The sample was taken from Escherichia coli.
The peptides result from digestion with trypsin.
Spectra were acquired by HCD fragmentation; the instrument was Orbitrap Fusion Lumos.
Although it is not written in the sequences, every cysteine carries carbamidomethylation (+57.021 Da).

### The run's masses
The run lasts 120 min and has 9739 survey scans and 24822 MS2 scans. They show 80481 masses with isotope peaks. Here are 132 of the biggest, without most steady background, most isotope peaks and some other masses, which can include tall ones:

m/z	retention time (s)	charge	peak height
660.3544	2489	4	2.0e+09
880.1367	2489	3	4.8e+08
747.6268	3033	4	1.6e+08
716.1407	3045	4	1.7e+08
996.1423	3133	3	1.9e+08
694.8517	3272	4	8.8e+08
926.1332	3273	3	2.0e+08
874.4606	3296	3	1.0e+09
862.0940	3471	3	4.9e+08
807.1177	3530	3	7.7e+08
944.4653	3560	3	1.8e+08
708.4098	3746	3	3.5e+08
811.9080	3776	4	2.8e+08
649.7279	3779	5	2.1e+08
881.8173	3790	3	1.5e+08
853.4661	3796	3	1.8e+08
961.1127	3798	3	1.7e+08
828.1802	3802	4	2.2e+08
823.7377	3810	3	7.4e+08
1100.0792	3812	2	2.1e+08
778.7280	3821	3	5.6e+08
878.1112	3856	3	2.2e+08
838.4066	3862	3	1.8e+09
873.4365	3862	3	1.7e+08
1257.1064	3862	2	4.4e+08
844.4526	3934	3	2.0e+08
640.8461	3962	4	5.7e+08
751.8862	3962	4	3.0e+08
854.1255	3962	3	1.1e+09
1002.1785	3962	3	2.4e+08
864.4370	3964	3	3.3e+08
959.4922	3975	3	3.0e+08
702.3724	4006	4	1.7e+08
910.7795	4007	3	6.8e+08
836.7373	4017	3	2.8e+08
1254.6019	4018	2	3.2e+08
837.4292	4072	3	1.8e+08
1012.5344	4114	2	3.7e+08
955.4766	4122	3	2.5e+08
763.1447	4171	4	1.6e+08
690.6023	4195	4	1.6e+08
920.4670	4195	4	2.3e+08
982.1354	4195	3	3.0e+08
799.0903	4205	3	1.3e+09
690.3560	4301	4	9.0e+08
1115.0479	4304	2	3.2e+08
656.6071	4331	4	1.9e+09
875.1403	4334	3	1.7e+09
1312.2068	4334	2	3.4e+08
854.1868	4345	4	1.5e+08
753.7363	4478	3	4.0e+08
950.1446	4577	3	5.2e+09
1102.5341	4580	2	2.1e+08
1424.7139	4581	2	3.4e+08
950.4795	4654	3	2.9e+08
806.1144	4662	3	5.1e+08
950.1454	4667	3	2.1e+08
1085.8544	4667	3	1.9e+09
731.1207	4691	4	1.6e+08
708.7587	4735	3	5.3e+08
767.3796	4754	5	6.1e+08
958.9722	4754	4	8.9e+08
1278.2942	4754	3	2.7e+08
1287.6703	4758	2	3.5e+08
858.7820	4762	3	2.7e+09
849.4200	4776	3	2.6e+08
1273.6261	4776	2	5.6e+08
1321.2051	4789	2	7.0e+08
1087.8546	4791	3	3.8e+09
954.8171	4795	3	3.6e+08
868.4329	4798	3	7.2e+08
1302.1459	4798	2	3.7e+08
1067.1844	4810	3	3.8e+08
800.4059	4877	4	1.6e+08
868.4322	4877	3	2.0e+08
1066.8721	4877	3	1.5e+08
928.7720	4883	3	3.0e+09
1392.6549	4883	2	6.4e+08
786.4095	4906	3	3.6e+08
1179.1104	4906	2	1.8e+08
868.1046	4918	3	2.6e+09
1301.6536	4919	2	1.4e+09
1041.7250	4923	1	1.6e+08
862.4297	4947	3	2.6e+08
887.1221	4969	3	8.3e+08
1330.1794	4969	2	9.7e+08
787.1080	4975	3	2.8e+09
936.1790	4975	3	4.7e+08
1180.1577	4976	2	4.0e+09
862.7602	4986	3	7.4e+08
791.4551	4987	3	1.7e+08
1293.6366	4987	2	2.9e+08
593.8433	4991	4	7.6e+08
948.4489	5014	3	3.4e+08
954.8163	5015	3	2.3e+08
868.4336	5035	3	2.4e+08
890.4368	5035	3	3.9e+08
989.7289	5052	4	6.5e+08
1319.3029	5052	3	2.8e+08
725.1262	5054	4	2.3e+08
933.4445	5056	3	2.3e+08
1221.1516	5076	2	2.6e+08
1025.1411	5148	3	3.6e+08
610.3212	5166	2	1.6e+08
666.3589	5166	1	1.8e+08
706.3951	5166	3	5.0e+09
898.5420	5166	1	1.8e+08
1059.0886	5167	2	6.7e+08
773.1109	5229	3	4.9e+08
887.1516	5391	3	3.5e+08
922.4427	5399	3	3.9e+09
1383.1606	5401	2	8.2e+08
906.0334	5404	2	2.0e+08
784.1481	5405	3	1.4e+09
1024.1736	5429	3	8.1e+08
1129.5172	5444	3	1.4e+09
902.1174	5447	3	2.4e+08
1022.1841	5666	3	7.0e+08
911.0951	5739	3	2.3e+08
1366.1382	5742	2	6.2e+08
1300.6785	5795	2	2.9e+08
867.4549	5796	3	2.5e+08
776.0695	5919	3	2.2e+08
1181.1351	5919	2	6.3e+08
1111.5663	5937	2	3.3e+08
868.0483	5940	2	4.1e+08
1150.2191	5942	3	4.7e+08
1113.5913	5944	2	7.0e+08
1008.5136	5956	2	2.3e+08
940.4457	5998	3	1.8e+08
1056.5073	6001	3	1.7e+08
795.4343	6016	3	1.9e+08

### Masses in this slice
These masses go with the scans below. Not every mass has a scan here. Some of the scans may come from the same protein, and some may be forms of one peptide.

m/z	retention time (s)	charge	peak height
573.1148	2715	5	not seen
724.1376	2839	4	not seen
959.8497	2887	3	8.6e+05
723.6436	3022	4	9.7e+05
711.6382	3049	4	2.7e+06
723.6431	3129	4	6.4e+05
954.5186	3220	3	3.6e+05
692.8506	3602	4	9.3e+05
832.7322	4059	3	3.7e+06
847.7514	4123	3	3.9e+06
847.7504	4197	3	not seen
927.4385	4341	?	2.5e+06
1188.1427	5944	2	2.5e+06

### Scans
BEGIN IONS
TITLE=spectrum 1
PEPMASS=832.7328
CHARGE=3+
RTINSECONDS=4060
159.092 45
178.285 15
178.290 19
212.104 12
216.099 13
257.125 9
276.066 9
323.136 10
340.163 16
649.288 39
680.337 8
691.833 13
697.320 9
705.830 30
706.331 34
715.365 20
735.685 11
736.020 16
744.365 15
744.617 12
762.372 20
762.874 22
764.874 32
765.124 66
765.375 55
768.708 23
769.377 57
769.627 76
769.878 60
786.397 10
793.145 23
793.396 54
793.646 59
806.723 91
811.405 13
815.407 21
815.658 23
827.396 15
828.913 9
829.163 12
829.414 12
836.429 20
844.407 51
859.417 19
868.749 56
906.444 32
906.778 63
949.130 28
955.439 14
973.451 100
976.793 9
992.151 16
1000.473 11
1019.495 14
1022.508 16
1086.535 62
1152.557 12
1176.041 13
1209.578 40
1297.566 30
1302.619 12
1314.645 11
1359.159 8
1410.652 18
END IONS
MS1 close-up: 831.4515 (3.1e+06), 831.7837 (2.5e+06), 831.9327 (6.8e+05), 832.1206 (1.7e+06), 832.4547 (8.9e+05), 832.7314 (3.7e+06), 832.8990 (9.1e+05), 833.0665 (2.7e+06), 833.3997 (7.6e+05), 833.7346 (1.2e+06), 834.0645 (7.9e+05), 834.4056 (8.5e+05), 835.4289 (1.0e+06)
Fragment matches:
  715.365 y7+
  844.407 y8+
  973.451 y9+
  1086.535 y10+
  1314.645 y12+
  216.099 b2+
  836.429 b7+
  1022.508 b8+
  1297.566 b10+
  649.288 b10++
  1410.652 b11+
  705.830 b11++
  762.372 b12++
  955.439 y9-H2O+
  697.320 b11-NH3++
  159.092 immonium W
  706.331 b11++ isotope
  762.874 b12++ isotope
First choice: NTLLHEQWCDLLEEN(-17.03)SVDAVK - 0.35
Source protein: DNA-directed RNA polymerase subunit beta' (rpoC, P0A8T8), if the peptide is right

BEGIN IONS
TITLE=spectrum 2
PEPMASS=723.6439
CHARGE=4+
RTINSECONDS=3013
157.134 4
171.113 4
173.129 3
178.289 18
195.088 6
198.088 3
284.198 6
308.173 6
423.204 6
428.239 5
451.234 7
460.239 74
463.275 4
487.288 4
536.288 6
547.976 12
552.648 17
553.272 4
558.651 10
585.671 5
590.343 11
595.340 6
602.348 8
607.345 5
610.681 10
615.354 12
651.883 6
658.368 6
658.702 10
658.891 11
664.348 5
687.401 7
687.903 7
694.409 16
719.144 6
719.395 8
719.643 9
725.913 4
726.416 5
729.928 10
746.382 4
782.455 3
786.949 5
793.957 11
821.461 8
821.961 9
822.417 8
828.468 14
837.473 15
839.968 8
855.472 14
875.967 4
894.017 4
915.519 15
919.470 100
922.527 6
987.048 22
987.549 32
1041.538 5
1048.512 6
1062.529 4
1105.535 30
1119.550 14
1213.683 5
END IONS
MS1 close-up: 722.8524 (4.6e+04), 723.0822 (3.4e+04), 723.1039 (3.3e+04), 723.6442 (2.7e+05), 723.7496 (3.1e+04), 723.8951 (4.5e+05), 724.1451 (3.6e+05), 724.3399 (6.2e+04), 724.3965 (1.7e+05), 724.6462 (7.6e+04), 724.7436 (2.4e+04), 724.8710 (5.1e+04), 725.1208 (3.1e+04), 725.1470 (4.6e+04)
Fragment matches:
  423.204 y3+
  536.288 y4+
  664.348 y5+
  822.417 y7+
  919.470 y8+
  460.239 y8++
  1048.512 y9+
  1105.535 y10+
  553.272 y10++
  195.088 b2+
  308.173 b3+
  602.348 b12++
  658.891 b13++
  694.409 b14++
  463.275 b14+++
  729.928 b15++
  793.957 b16++
  837.473 b17++
  558.651 b17+++
  894.017 b18++
  922.527 b19++
  615.354 b19+++
  987.048 b20++
  658.368 b20+++
  855.472 y8-CH4SO+
  428.239 y8-CH4SO++
  451.234 y8-H2O++
  1041.538 y10-CH4SO+
  828.468 b17-H2O++
  719.144 precursor-H2O++++
  171.113 IG internal
  284.198 VIA internal
  658.702 b20+++ isotope
  719.395 precursor-H2O++++ isotope
  719.643 precursor-H2O++++ 2nd isotope
  987.549 b20++ isotope
First choice: GHIINKGE(+14.02)AIGVIAAQSIGEPGTQLTM(+15.99)R - 0.75; alternatively GHIINK(+14.02)GEAIGVIAAQSIGEPGTQLTM(+15.99)R - 0.10
Source protein: DNA-directed RNA polymerase subunit beta' (rpoC, P0A8T8)

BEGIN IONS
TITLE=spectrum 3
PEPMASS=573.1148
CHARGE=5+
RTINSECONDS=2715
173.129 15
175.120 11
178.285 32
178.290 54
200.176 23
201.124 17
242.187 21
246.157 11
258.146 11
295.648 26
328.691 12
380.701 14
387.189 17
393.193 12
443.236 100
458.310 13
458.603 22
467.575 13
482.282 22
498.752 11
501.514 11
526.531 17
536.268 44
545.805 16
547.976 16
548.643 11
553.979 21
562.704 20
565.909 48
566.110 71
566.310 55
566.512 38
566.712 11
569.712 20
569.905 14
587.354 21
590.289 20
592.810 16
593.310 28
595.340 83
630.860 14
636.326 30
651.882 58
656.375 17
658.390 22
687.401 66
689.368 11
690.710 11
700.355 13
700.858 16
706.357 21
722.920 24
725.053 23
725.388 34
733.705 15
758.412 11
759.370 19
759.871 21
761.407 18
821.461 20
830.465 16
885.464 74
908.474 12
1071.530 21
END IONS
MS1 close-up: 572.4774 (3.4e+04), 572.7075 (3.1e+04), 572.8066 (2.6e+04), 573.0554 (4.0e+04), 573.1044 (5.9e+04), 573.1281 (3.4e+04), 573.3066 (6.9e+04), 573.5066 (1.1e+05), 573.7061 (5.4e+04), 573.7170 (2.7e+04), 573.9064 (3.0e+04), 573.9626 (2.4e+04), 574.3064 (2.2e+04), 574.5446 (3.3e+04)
Fragment matches:
  175.120 y1+
  545.805 b11++
  595.340 b12++
  651.882 b13++
  687.401 b14++
  458.603 b14+++
  722.920 b15++
  482.282 b15+++
  830.465 b17++
  553.979 b17+++
  885.464 y8-H2O+
  443.236 y8-H2O++
  1071.530 y10-H2O+
  536.268 y10-H2O++
  592.810 y11-H2O++
  636.326 y12-H2O++
  700.355 y13-H2O++
  821.461 b17-H2O++
  569.712 precursor-NH3^5
  173.129 SI-CO internal
  201.124 SI internal
  258.146 SIG internal
  387.189 SIGE internal
  700.858 y13-H2O++ isotope
First choice: GHIINKGEAIGVIAAQSIGEPGTQLTMR - 0.90
Source protein: DNA-directed RNA polymerase subunit beta' (rpoC, P0A8T8)

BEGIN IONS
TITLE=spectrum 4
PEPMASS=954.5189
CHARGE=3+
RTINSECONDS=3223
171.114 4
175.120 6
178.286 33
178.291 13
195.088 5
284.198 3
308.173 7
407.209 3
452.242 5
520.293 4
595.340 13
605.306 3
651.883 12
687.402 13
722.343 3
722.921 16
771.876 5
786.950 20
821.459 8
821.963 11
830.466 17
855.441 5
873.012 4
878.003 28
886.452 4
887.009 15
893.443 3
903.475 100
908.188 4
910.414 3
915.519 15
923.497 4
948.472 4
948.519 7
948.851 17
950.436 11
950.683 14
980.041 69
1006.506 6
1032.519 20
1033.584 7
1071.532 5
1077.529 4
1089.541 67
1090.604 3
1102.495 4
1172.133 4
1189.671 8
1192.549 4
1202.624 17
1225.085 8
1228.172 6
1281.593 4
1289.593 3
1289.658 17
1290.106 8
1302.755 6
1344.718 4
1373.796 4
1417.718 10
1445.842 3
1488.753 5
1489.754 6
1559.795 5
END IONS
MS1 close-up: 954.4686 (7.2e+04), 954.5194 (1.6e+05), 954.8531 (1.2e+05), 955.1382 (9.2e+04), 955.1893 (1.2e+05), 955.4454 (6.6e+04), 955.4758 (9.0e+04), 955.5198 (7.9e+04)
The same neutral mass as scan 3, in a different charge state, but 8 min later. The peaks in common include scan 3's b12++, b13++, b14++, b15++, b17++ and y1+.
Fragment matches:
  175.120 y1+
  407.209 y3+
  520.293 y4+
  903.475 y8+
  452.242 y8++
  1032.519 y9+
  1089.541 y10+
  1202.624 y11+
  1289.658 y12+
  1417.718 y13+
  1488.753 y14+
  1559.795 y15+
  195.088 b2+
  308.173 b3+
  1033.584 b10+
  1090.604 b11+
  1189.671 b12+
  595.340 b12++
  1302.755 b13+
  651.883 b13++
  1373.796 b14+
  687.402 b14++
  722.921 b15++
  786.950 b16++
  830.466 b17++
  887.009 b18++
  915.519 b19++
  980.041 b20++
  1228.172 b25++
  886.452 y8-NH3+
  1071.532 y10-H2O+
  821.459 b17-H2O++
  878.003 b18-H2O++
  948.519 precursor-H2O+++
  948.851 precursor-NH3+++
  171.114 IG internal
  284.198 VIA internal
  821.963 b17-H2O++ isotope
  1489.754 y14+ isotope
First choice: GHIINKGEAIGVIAAQSIGEPGTQLTMR - 0.99
Source protein: DNA-directed RNA polymerase subunit beta' (rpoC, P0A8T8)

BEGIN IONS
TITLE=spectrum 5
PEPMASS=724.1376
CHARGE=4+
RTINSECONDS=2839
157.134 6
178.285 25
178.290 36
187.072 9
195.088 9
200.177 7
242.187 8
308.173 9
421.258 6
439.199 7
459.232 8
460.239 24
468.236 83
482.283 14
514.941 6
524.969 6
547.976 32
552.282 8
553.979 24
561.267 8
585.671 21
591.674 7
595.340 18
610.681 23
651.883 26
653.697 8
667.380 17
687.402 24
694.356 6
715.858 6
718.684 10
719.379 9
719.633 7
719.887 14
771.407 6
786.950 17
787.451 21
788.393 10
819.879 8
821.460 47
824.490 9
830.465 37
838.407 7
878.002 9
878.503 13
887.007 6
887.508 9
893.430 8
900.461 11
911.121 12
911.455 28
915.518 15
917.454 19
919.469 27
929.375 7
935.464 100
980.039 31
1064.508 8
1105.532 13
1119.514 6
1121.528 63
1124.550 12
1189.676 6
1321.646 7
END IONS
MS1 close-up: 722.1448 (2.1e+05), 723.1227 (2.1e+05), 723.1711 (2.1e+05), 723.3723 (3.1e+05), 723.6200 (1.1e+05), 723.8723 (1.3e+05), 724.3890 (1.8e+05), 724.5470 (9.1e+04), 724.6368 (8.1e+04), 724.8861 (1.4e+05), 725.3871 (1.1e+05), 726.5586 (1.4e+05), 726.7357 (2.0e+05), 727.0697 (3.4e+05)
Compared with scan 3, the neutral mass is about 31.98 Da heavier. Shared peaks include that scan's b12++, b13++, b14++, b15+++, b17++ and b17+++.
Fragment matches:
  439.199 y3+
  552.282 y4+
  838.407 y7+
  935.464 y8+
  468.236 y8++
  1064.508 y9+
  1121.528 y10+
  561.267 y10++
  1321.646 y12+
  195.088 b2+
  308.173 b3+
  421.258 b4+
  1189.676 b12+
  595.340 b12++
  651.883 b13++
  687.402 b14++
  482.283 b15+++
  786.950 b16++
  524.969 b16+++
  830.465 b17++
  553.979 b17+++
  887.007 b18++
  591.674 b18+++
  915.518 b19++
  610.681 b19+++
  980.039 b20++
  653.697 b20+++
  917.454 y8-H2O+
  459.232 y8-H2O++
  821.460 b17-H2O++
  878.002 b18-H2O++
  878.503 b18-NH3++
  719.633 precursor-H2O++++
  719.887 precursor-NH3++++
  187.072 GE internal
  787.451 b16++ isotope
  887.508 b18++ isotope
First choice: GHIINKGEAIGVIAAQSIGEPGTQLTM(+31.99)R - 0.85
Source protein: DNA-directed RNA polymerase subunit beta' (rpoC, P0A8T8)

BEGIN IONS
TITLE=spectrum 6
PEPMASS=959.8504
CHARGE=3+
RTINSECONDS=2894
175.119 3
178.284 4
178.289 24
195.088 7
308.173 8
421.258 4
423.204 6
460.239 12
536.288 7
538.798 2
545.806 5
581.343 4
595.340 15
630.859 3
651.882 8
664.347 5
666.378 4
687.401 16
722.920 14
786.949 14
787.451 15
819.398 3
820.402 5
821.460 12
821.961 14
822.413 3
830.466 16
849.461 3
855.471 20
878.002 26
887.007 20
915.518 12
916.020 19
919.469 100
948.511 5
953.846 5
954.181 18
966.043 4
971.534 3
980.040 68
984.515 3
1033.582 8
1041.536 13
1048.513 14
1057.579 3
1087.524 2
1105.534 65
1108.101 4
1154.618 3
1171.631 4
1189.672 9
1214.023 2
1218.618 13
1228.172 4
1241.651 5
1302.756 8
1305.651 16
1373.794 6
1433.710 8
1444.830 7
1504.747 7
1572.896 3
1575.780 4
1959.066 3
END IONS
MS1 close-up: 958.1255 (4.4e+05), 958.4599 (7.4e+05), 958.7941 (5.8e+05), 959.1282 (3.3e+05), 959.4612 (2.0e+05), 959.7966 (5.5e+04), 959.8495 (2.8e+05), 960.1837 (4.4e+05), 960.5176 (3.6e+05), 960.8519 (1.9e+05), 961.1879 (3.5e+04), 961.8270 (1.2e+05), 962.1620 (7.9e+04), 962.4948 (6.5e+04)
Relative to scan 3, this peptide measures about 15.99 Da heavier. The peaks in common include that scan's b11++, b12++, b13++, b14++, b15++, b17++ and y1+.
Fragment matches:
  175.119 y1+
  423.204 y3+
  536.288 y4+
  664.347 y5+
  822.413 y7+
  919.469 y8+
  460.239 y8++
  1048.513 y9+
  1105.534 y10+
  1218.618 y11+
  1305.651 y12+
  1433.710 y13+
  1504.747 y14+
  1575.780 y15+
  195.088 b2+
  308.173 b3+
  421.258 b4+
  849.461 b8+
  1033.582 b10+
  545.806 b11++
  1189.672 b12+
  595.340 b12++
  1302.756 b13+
  651.882 b13++
  1373.794 b14+
  687.401 b14++
  1444.830 b15+
  722.920 b15++
  1572.896 b16+
  786.949 b16++
  830.466 b17++
  887.007 b18++
  915.518 b19++
  1959.066 b20+
  980.040 b20++
  1171.631 b24++
  1228.172 b25++
  855.471 y8-CH4SO+
  984.515 y9-CH4SO+
  1041.536 y10-CH4SO+
  1087.524 y10-H2O+
  1154.618 y11-CH4SO+
  1241.651 y12-CH4SO+
  821.460 b17-H2O++
  878.002 b18-H2O++
  971.534 b20-NH3++
  953.846 precursor-H2O+++
  954.181 precursor-NH3+++
  787.451 b16++ isotope
  821.961 b17-H2O++ isotope
  916.020 b19++ isotope
First choice: GHIINKGEAIGVIAAQSIGEPGTQLTM(+15.99)R - 0.99
Source protein: DNA-directed RNA polymerase subunit beta' (rpoC, P0A8T8)

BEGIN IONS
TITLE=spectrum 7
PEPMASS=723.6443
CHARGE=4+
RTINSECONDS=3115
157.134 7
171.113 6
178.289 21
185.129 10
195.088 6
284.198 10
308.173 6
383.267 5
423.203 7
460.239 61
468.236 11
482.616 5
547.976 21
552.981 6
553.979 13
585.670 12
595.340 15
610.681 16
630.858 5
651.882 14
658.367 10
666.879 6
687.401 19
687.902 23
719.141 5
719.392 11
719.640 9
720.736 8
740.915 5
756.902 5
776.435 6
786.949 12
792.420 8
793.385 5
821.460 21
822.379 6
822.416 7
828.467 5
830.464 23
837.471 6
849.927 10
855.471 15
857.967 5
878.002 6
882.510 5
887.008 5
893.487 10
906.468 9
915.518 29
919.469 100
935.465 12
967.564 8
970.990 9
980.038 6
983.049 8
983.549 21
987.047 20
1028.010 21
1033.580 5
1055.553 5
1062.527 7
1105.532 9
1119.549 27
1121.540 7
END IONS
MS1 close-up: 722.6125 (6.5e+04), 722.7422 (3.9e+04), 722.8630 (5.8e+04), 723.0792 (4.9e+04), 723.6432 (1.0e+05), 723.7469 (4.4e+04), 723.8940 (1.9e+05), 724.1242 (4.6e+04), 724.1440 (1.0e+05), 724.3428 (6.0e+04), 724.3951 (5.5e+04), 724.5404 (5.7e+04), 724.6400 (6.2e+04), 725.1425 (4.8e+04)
Relative to scan 6, the neutral mass is about 14.02 Da heavier. The peaks in common include scan 6's b16++, b17++, b18++, b19++, y3+, y7+, y8+ and y8++. Moved by the same mass, divided by the ion's charge: that scan's b20++ to 987.047, y9+ to 1062.527, y10+ to 1119.549.
Fragment matches:
  423.203 y3+
  822.416 y7+
  919.469 y8+
  460.239 y8++
  1062.527 y9+
  1119.549 y10+
  195.088 b2+
  308.173 b3+
  1033.580 b10+
  595.340 b12++
  651.882 b13++
  687.401 b14++
  786.949 b16++
  830.464 b17++
  553.979 b17+++
  887.008 b18++
  915.518 b19++
  610.681 b19+++
  987.047 b20++
  658.367 b20+++
  855.471 y8-CH4SO+
  1055.553 y10-CH4SO+
  821.460 b17-H2O++
  878.002 b18-H2O++
  719.141 precursor-H2O++++
  719.392 precursor-NH3++++
  157.134 AI-CO internal
  171.113 IG internal
  185.129 AI internal
  284.198 VIA internal
  383.267 IGVI internal
  687.902 b14++ isotope
  719.640 precursor-NH3++++ isotope
First choice: GHIINKGEAIGVIAAQSIGE(+14.02)PGTQLTM(+15.99)R - 0.90
Source protein: DNA-directed RNA polymerase subunit beta' (rpoC, P0A8T8)

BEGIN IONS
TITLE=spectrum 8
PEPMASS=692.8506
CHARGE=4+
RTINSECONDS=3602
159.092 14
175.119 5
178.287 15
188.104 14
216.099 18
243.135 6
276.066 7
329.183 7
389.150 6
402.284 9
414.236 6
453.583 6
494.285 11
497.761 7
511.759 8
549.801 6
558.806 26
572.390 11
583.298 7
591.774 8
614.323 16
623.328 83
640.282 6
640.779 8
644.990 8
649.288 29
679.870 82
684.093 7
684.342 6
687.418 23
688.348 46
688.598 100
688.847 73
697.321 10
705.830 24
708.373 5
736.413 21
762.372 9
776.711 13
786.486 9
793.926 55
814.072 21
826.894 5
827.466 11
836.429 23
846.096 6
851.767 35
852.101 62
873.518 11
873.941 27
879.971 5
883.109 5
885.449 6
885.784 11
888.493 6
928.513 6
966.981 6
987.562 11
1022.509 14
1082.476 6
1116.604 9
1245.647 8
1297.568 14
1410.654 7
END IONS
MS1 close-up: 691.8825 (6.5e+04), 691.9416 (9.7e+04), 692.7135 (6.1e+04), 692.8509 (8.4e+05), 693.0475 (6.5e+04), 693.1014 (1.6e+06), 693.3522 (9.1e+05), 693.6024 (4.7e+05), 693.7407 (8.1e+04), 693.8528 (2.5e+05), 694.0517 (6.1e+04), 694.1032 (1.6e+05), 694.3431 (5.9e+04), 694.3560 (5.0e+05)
Fragment matches:
  175.119 y1+
  402.284 y3+
  572.390 y5+
  687.418 y6+
  786.486 y7+
  873.518 y8+
  987.562 y9+
  494.285 y9++
  1116.604 y10+
  558.806 y10++
  1245.647 y11+
  623.328 y11++
  679.870 y12++
  453.583 y12+++
  736.413 y13++
  793.926 y14++
  873.941 y15++
  966.981 y16++
  644.990 y16+++
  814.072 y20+++
  851.767 y21+++
  885.449 y22+++
  216.099 b2+
  329.183 b3+
  708.373 b6+
  836.429 b7+
  1022.509 b8+
  511.759 b8++
  591.774 b9++
  1297.568 b10+
  649.288 b10++
  1410.654 b11+
  705.830 b11++
  762.372 b12++
  826.894 b13++
  549.801 y10-H2O++
  614.323 y11-H2O++
  640.282 b10-H2O++
  640.779 b10-NH3++
  697.321 b11-NH3++
  188.104 a2+
  688.348 precursor-H2O++++
  688.598 precursor-NH3++++
  243.135 LE internal
  276.066 CD internal
  389.150 CDL internal
  414.236 DAVK internal
  159.092 immonium W
  688.847 precursor-NH3++++ isotope
  852.101 y21+++ isotope
  885.784 y22+++ isotope
First choice: NTLLHEQWCDLLEENSVDAVKVR - 0.99
Source protein: DNA-directed RNA polymerase subunit beta' (rpoC, P0A8T8)

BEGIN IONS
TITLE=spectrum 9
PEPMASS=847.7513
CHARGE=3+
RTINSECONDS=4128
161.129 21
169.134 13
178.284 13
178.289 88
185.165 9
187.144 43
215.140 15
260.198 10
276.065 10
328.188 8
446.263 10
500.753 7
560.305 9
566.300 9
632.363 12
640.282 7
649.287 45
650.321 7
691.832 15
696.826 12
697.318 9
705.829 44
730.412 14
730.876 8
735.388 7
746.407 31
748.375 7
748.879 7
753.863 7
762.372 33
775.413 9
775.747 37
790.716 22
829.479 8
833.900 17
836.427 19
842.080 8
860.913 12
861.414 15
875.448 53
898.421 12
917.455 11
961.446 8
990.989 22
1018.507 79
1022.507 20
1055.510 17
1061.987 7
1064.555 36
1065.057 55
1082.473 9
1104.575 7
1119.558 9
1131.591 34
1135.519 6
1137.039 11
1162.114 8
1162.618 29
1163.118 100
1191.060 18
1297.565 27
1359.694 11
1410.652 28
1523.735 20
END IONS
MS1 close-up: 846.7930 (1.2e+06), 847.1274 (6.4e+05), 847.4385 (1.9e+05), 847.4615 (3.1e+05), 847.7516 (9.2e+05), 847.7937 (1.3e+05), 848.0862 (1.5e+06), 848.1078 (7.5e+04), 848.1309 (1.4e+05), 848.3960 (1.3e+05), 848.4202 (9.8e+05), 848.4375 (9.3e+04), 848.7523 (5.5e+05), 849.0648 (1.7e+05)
Fragment matches: nothing assigned
First choice: unidentified

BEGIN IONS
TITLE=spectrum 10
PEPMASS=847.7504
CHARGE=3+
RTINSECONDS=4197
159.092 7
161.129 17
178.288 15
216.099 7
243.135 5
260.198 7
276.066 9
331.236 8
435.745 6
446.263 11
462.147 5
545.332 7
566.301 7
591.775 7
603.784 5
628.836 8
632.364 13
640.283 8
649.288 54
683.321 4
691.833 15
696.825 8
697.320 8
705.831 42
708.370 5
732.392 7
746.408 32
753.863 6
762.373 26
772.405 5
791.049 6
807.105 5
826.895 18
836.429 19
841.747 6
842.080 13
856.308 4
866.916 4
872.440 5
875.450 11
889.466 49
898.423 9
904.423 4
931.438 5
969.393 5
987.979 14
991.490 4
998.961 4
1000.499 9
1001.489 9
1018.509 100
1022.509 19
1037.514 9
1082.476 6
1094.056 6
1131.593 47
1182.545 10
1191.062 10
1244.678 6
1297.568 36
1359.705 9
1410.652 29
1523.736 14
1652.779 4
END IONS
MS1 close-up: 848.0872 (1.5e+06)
Fragment matches: nothing assigned
First choice: no peptide assigned

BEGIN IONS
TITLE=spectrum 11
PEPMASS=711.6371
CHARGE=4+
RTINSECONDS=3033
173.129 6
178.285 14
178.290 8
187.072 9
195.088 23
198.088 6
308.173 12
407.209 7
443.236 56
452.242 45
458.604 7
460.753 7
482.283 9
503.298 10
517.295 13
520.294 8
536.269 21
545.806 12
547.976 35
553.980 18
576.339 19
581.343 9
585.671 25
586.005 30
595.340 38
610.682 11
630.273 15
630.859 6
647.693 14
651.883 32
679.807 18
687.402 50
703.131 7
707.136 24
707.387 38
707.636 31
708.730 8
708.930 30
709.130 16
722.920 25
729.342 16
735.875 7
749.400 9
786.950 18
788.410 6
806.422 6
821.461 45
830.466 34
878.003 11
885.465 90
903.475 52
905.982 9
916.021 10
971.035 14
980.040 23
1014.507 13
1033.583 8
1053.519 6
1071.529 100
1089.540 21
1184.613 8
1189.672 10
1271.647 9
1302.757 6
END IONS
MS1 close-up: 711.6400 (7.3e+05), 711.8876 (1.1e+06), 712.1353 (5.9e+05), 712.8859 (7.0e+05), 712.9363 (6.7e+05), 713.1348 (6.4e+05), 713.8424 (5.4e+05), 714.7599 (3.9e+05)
Against scan 4, this peptide measures about 18.02 Da lighter. Recurring here: scan 4's b14++, b15++, b16++, b17++, y3+, y4+, y8+ and y8++. Moved by the same mass, divided by the ion's charge: scan 4's b20++ to 971.035, y9+ to 1014.507, y10+ to 1071.529, y11+ to 1184.613, y12+ to 1271.647.
Fragment matches:
  407.209 y3+
  520.294 y4+
  749.400 y6+
  806.422 y7+
  903.475 y8+
  452.242 y8++
  1014.507 y9+
  1071.529 y10+
  536.269 y10++
  1184.613 y11+
  1271.647 y12+
  735.875 y14++
  905.982 y18++
  195.088 b2+
  308.173 b3+
  460.753 b9++
  1033.583 b10+
  517.295 b10++
  545.806 b11++
  1189.672 b12+
  595.340 b12++
  1302.757 b13+
  651.883 b13++
  687.402 b14++
  458.604 b14+++
  722.920 b15++
  482.283 b15+++
  786.950 b16++
  830.466 b17++
  553.980 b17+++
  610.682 b19+++
  971.035 b20++
  647.693 b20+++
  788.410 y7-H2O+
  885.465 y8-H2O+
  443.236 y8-H2O++
  1053.519 y10-H2O+
  821.461 b17-H2O++
  878.003 b18-H2O++
  707.136 precursor-H2O++++
  707.387 precursor-NH3++++
  187.072 GE internal
  707.636 precursor-NH3++++ isotope
First choice: GHIINKGEAIGVIAAQSIGE(-18.01)PGTQLTMR - 0.80
Source protein: DNA-directed RNA polymerase subunit beta' (rpoC, P0A8T8), if the peptide is right

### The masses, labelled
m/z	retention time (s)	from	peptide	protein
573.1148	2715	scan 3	GHIINKGEAIGVIAAQSIGEPGTQLTMR	rpoC
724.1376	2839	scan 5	GHIINKGEAIGVIAAQSIGEPGTQLTM(+31.99)R	rpoC
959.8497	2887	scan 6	GHIINKGEAIGVIAAQSIGEPGTQLTM(+15.99)R	rpoC
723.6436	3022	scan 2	GHIINKGE(+14.02)AIGVIAAQSIGEPGTQLTM(+15.99)R (site uncertain)	rpoC
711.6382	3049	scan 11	GHIINKGEAIGVIAAQSIGE(-18.01)PGTQLTMR (uncertain)	rpoC, if the peptide is right
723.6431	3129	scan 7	GHIINKGEAIGVIAAQSIGE(+14.02)PGTQLTM(+15.99)R	rpoC
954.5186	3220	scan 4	GHIINKGEAIGVIAAQSIGEPGTQLTMR	rpoC
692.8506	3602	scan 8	NTLLHEQWCDLLEENSVDAVKVR	rpoC
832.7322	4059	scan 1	NTLLHEQWCDLLEEN(-17.03)SVDAVK (only a guess)	rpoC, if the peptide is right
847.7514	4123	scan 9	not assigned	-
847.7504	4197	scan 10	not assigned	-
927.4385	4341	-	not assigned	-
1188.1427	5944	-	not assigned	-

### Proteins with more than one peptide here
- Scans 2, 3, 4, 5, 6, 7 and 8: 2 peptides of DNA-directed RNA polymerase subunit beta' (rpoC, P0A8T8). These scans cover residues 861-883 and 906-933 of its 1407 residues. Scans 1 and 11 may belong here too.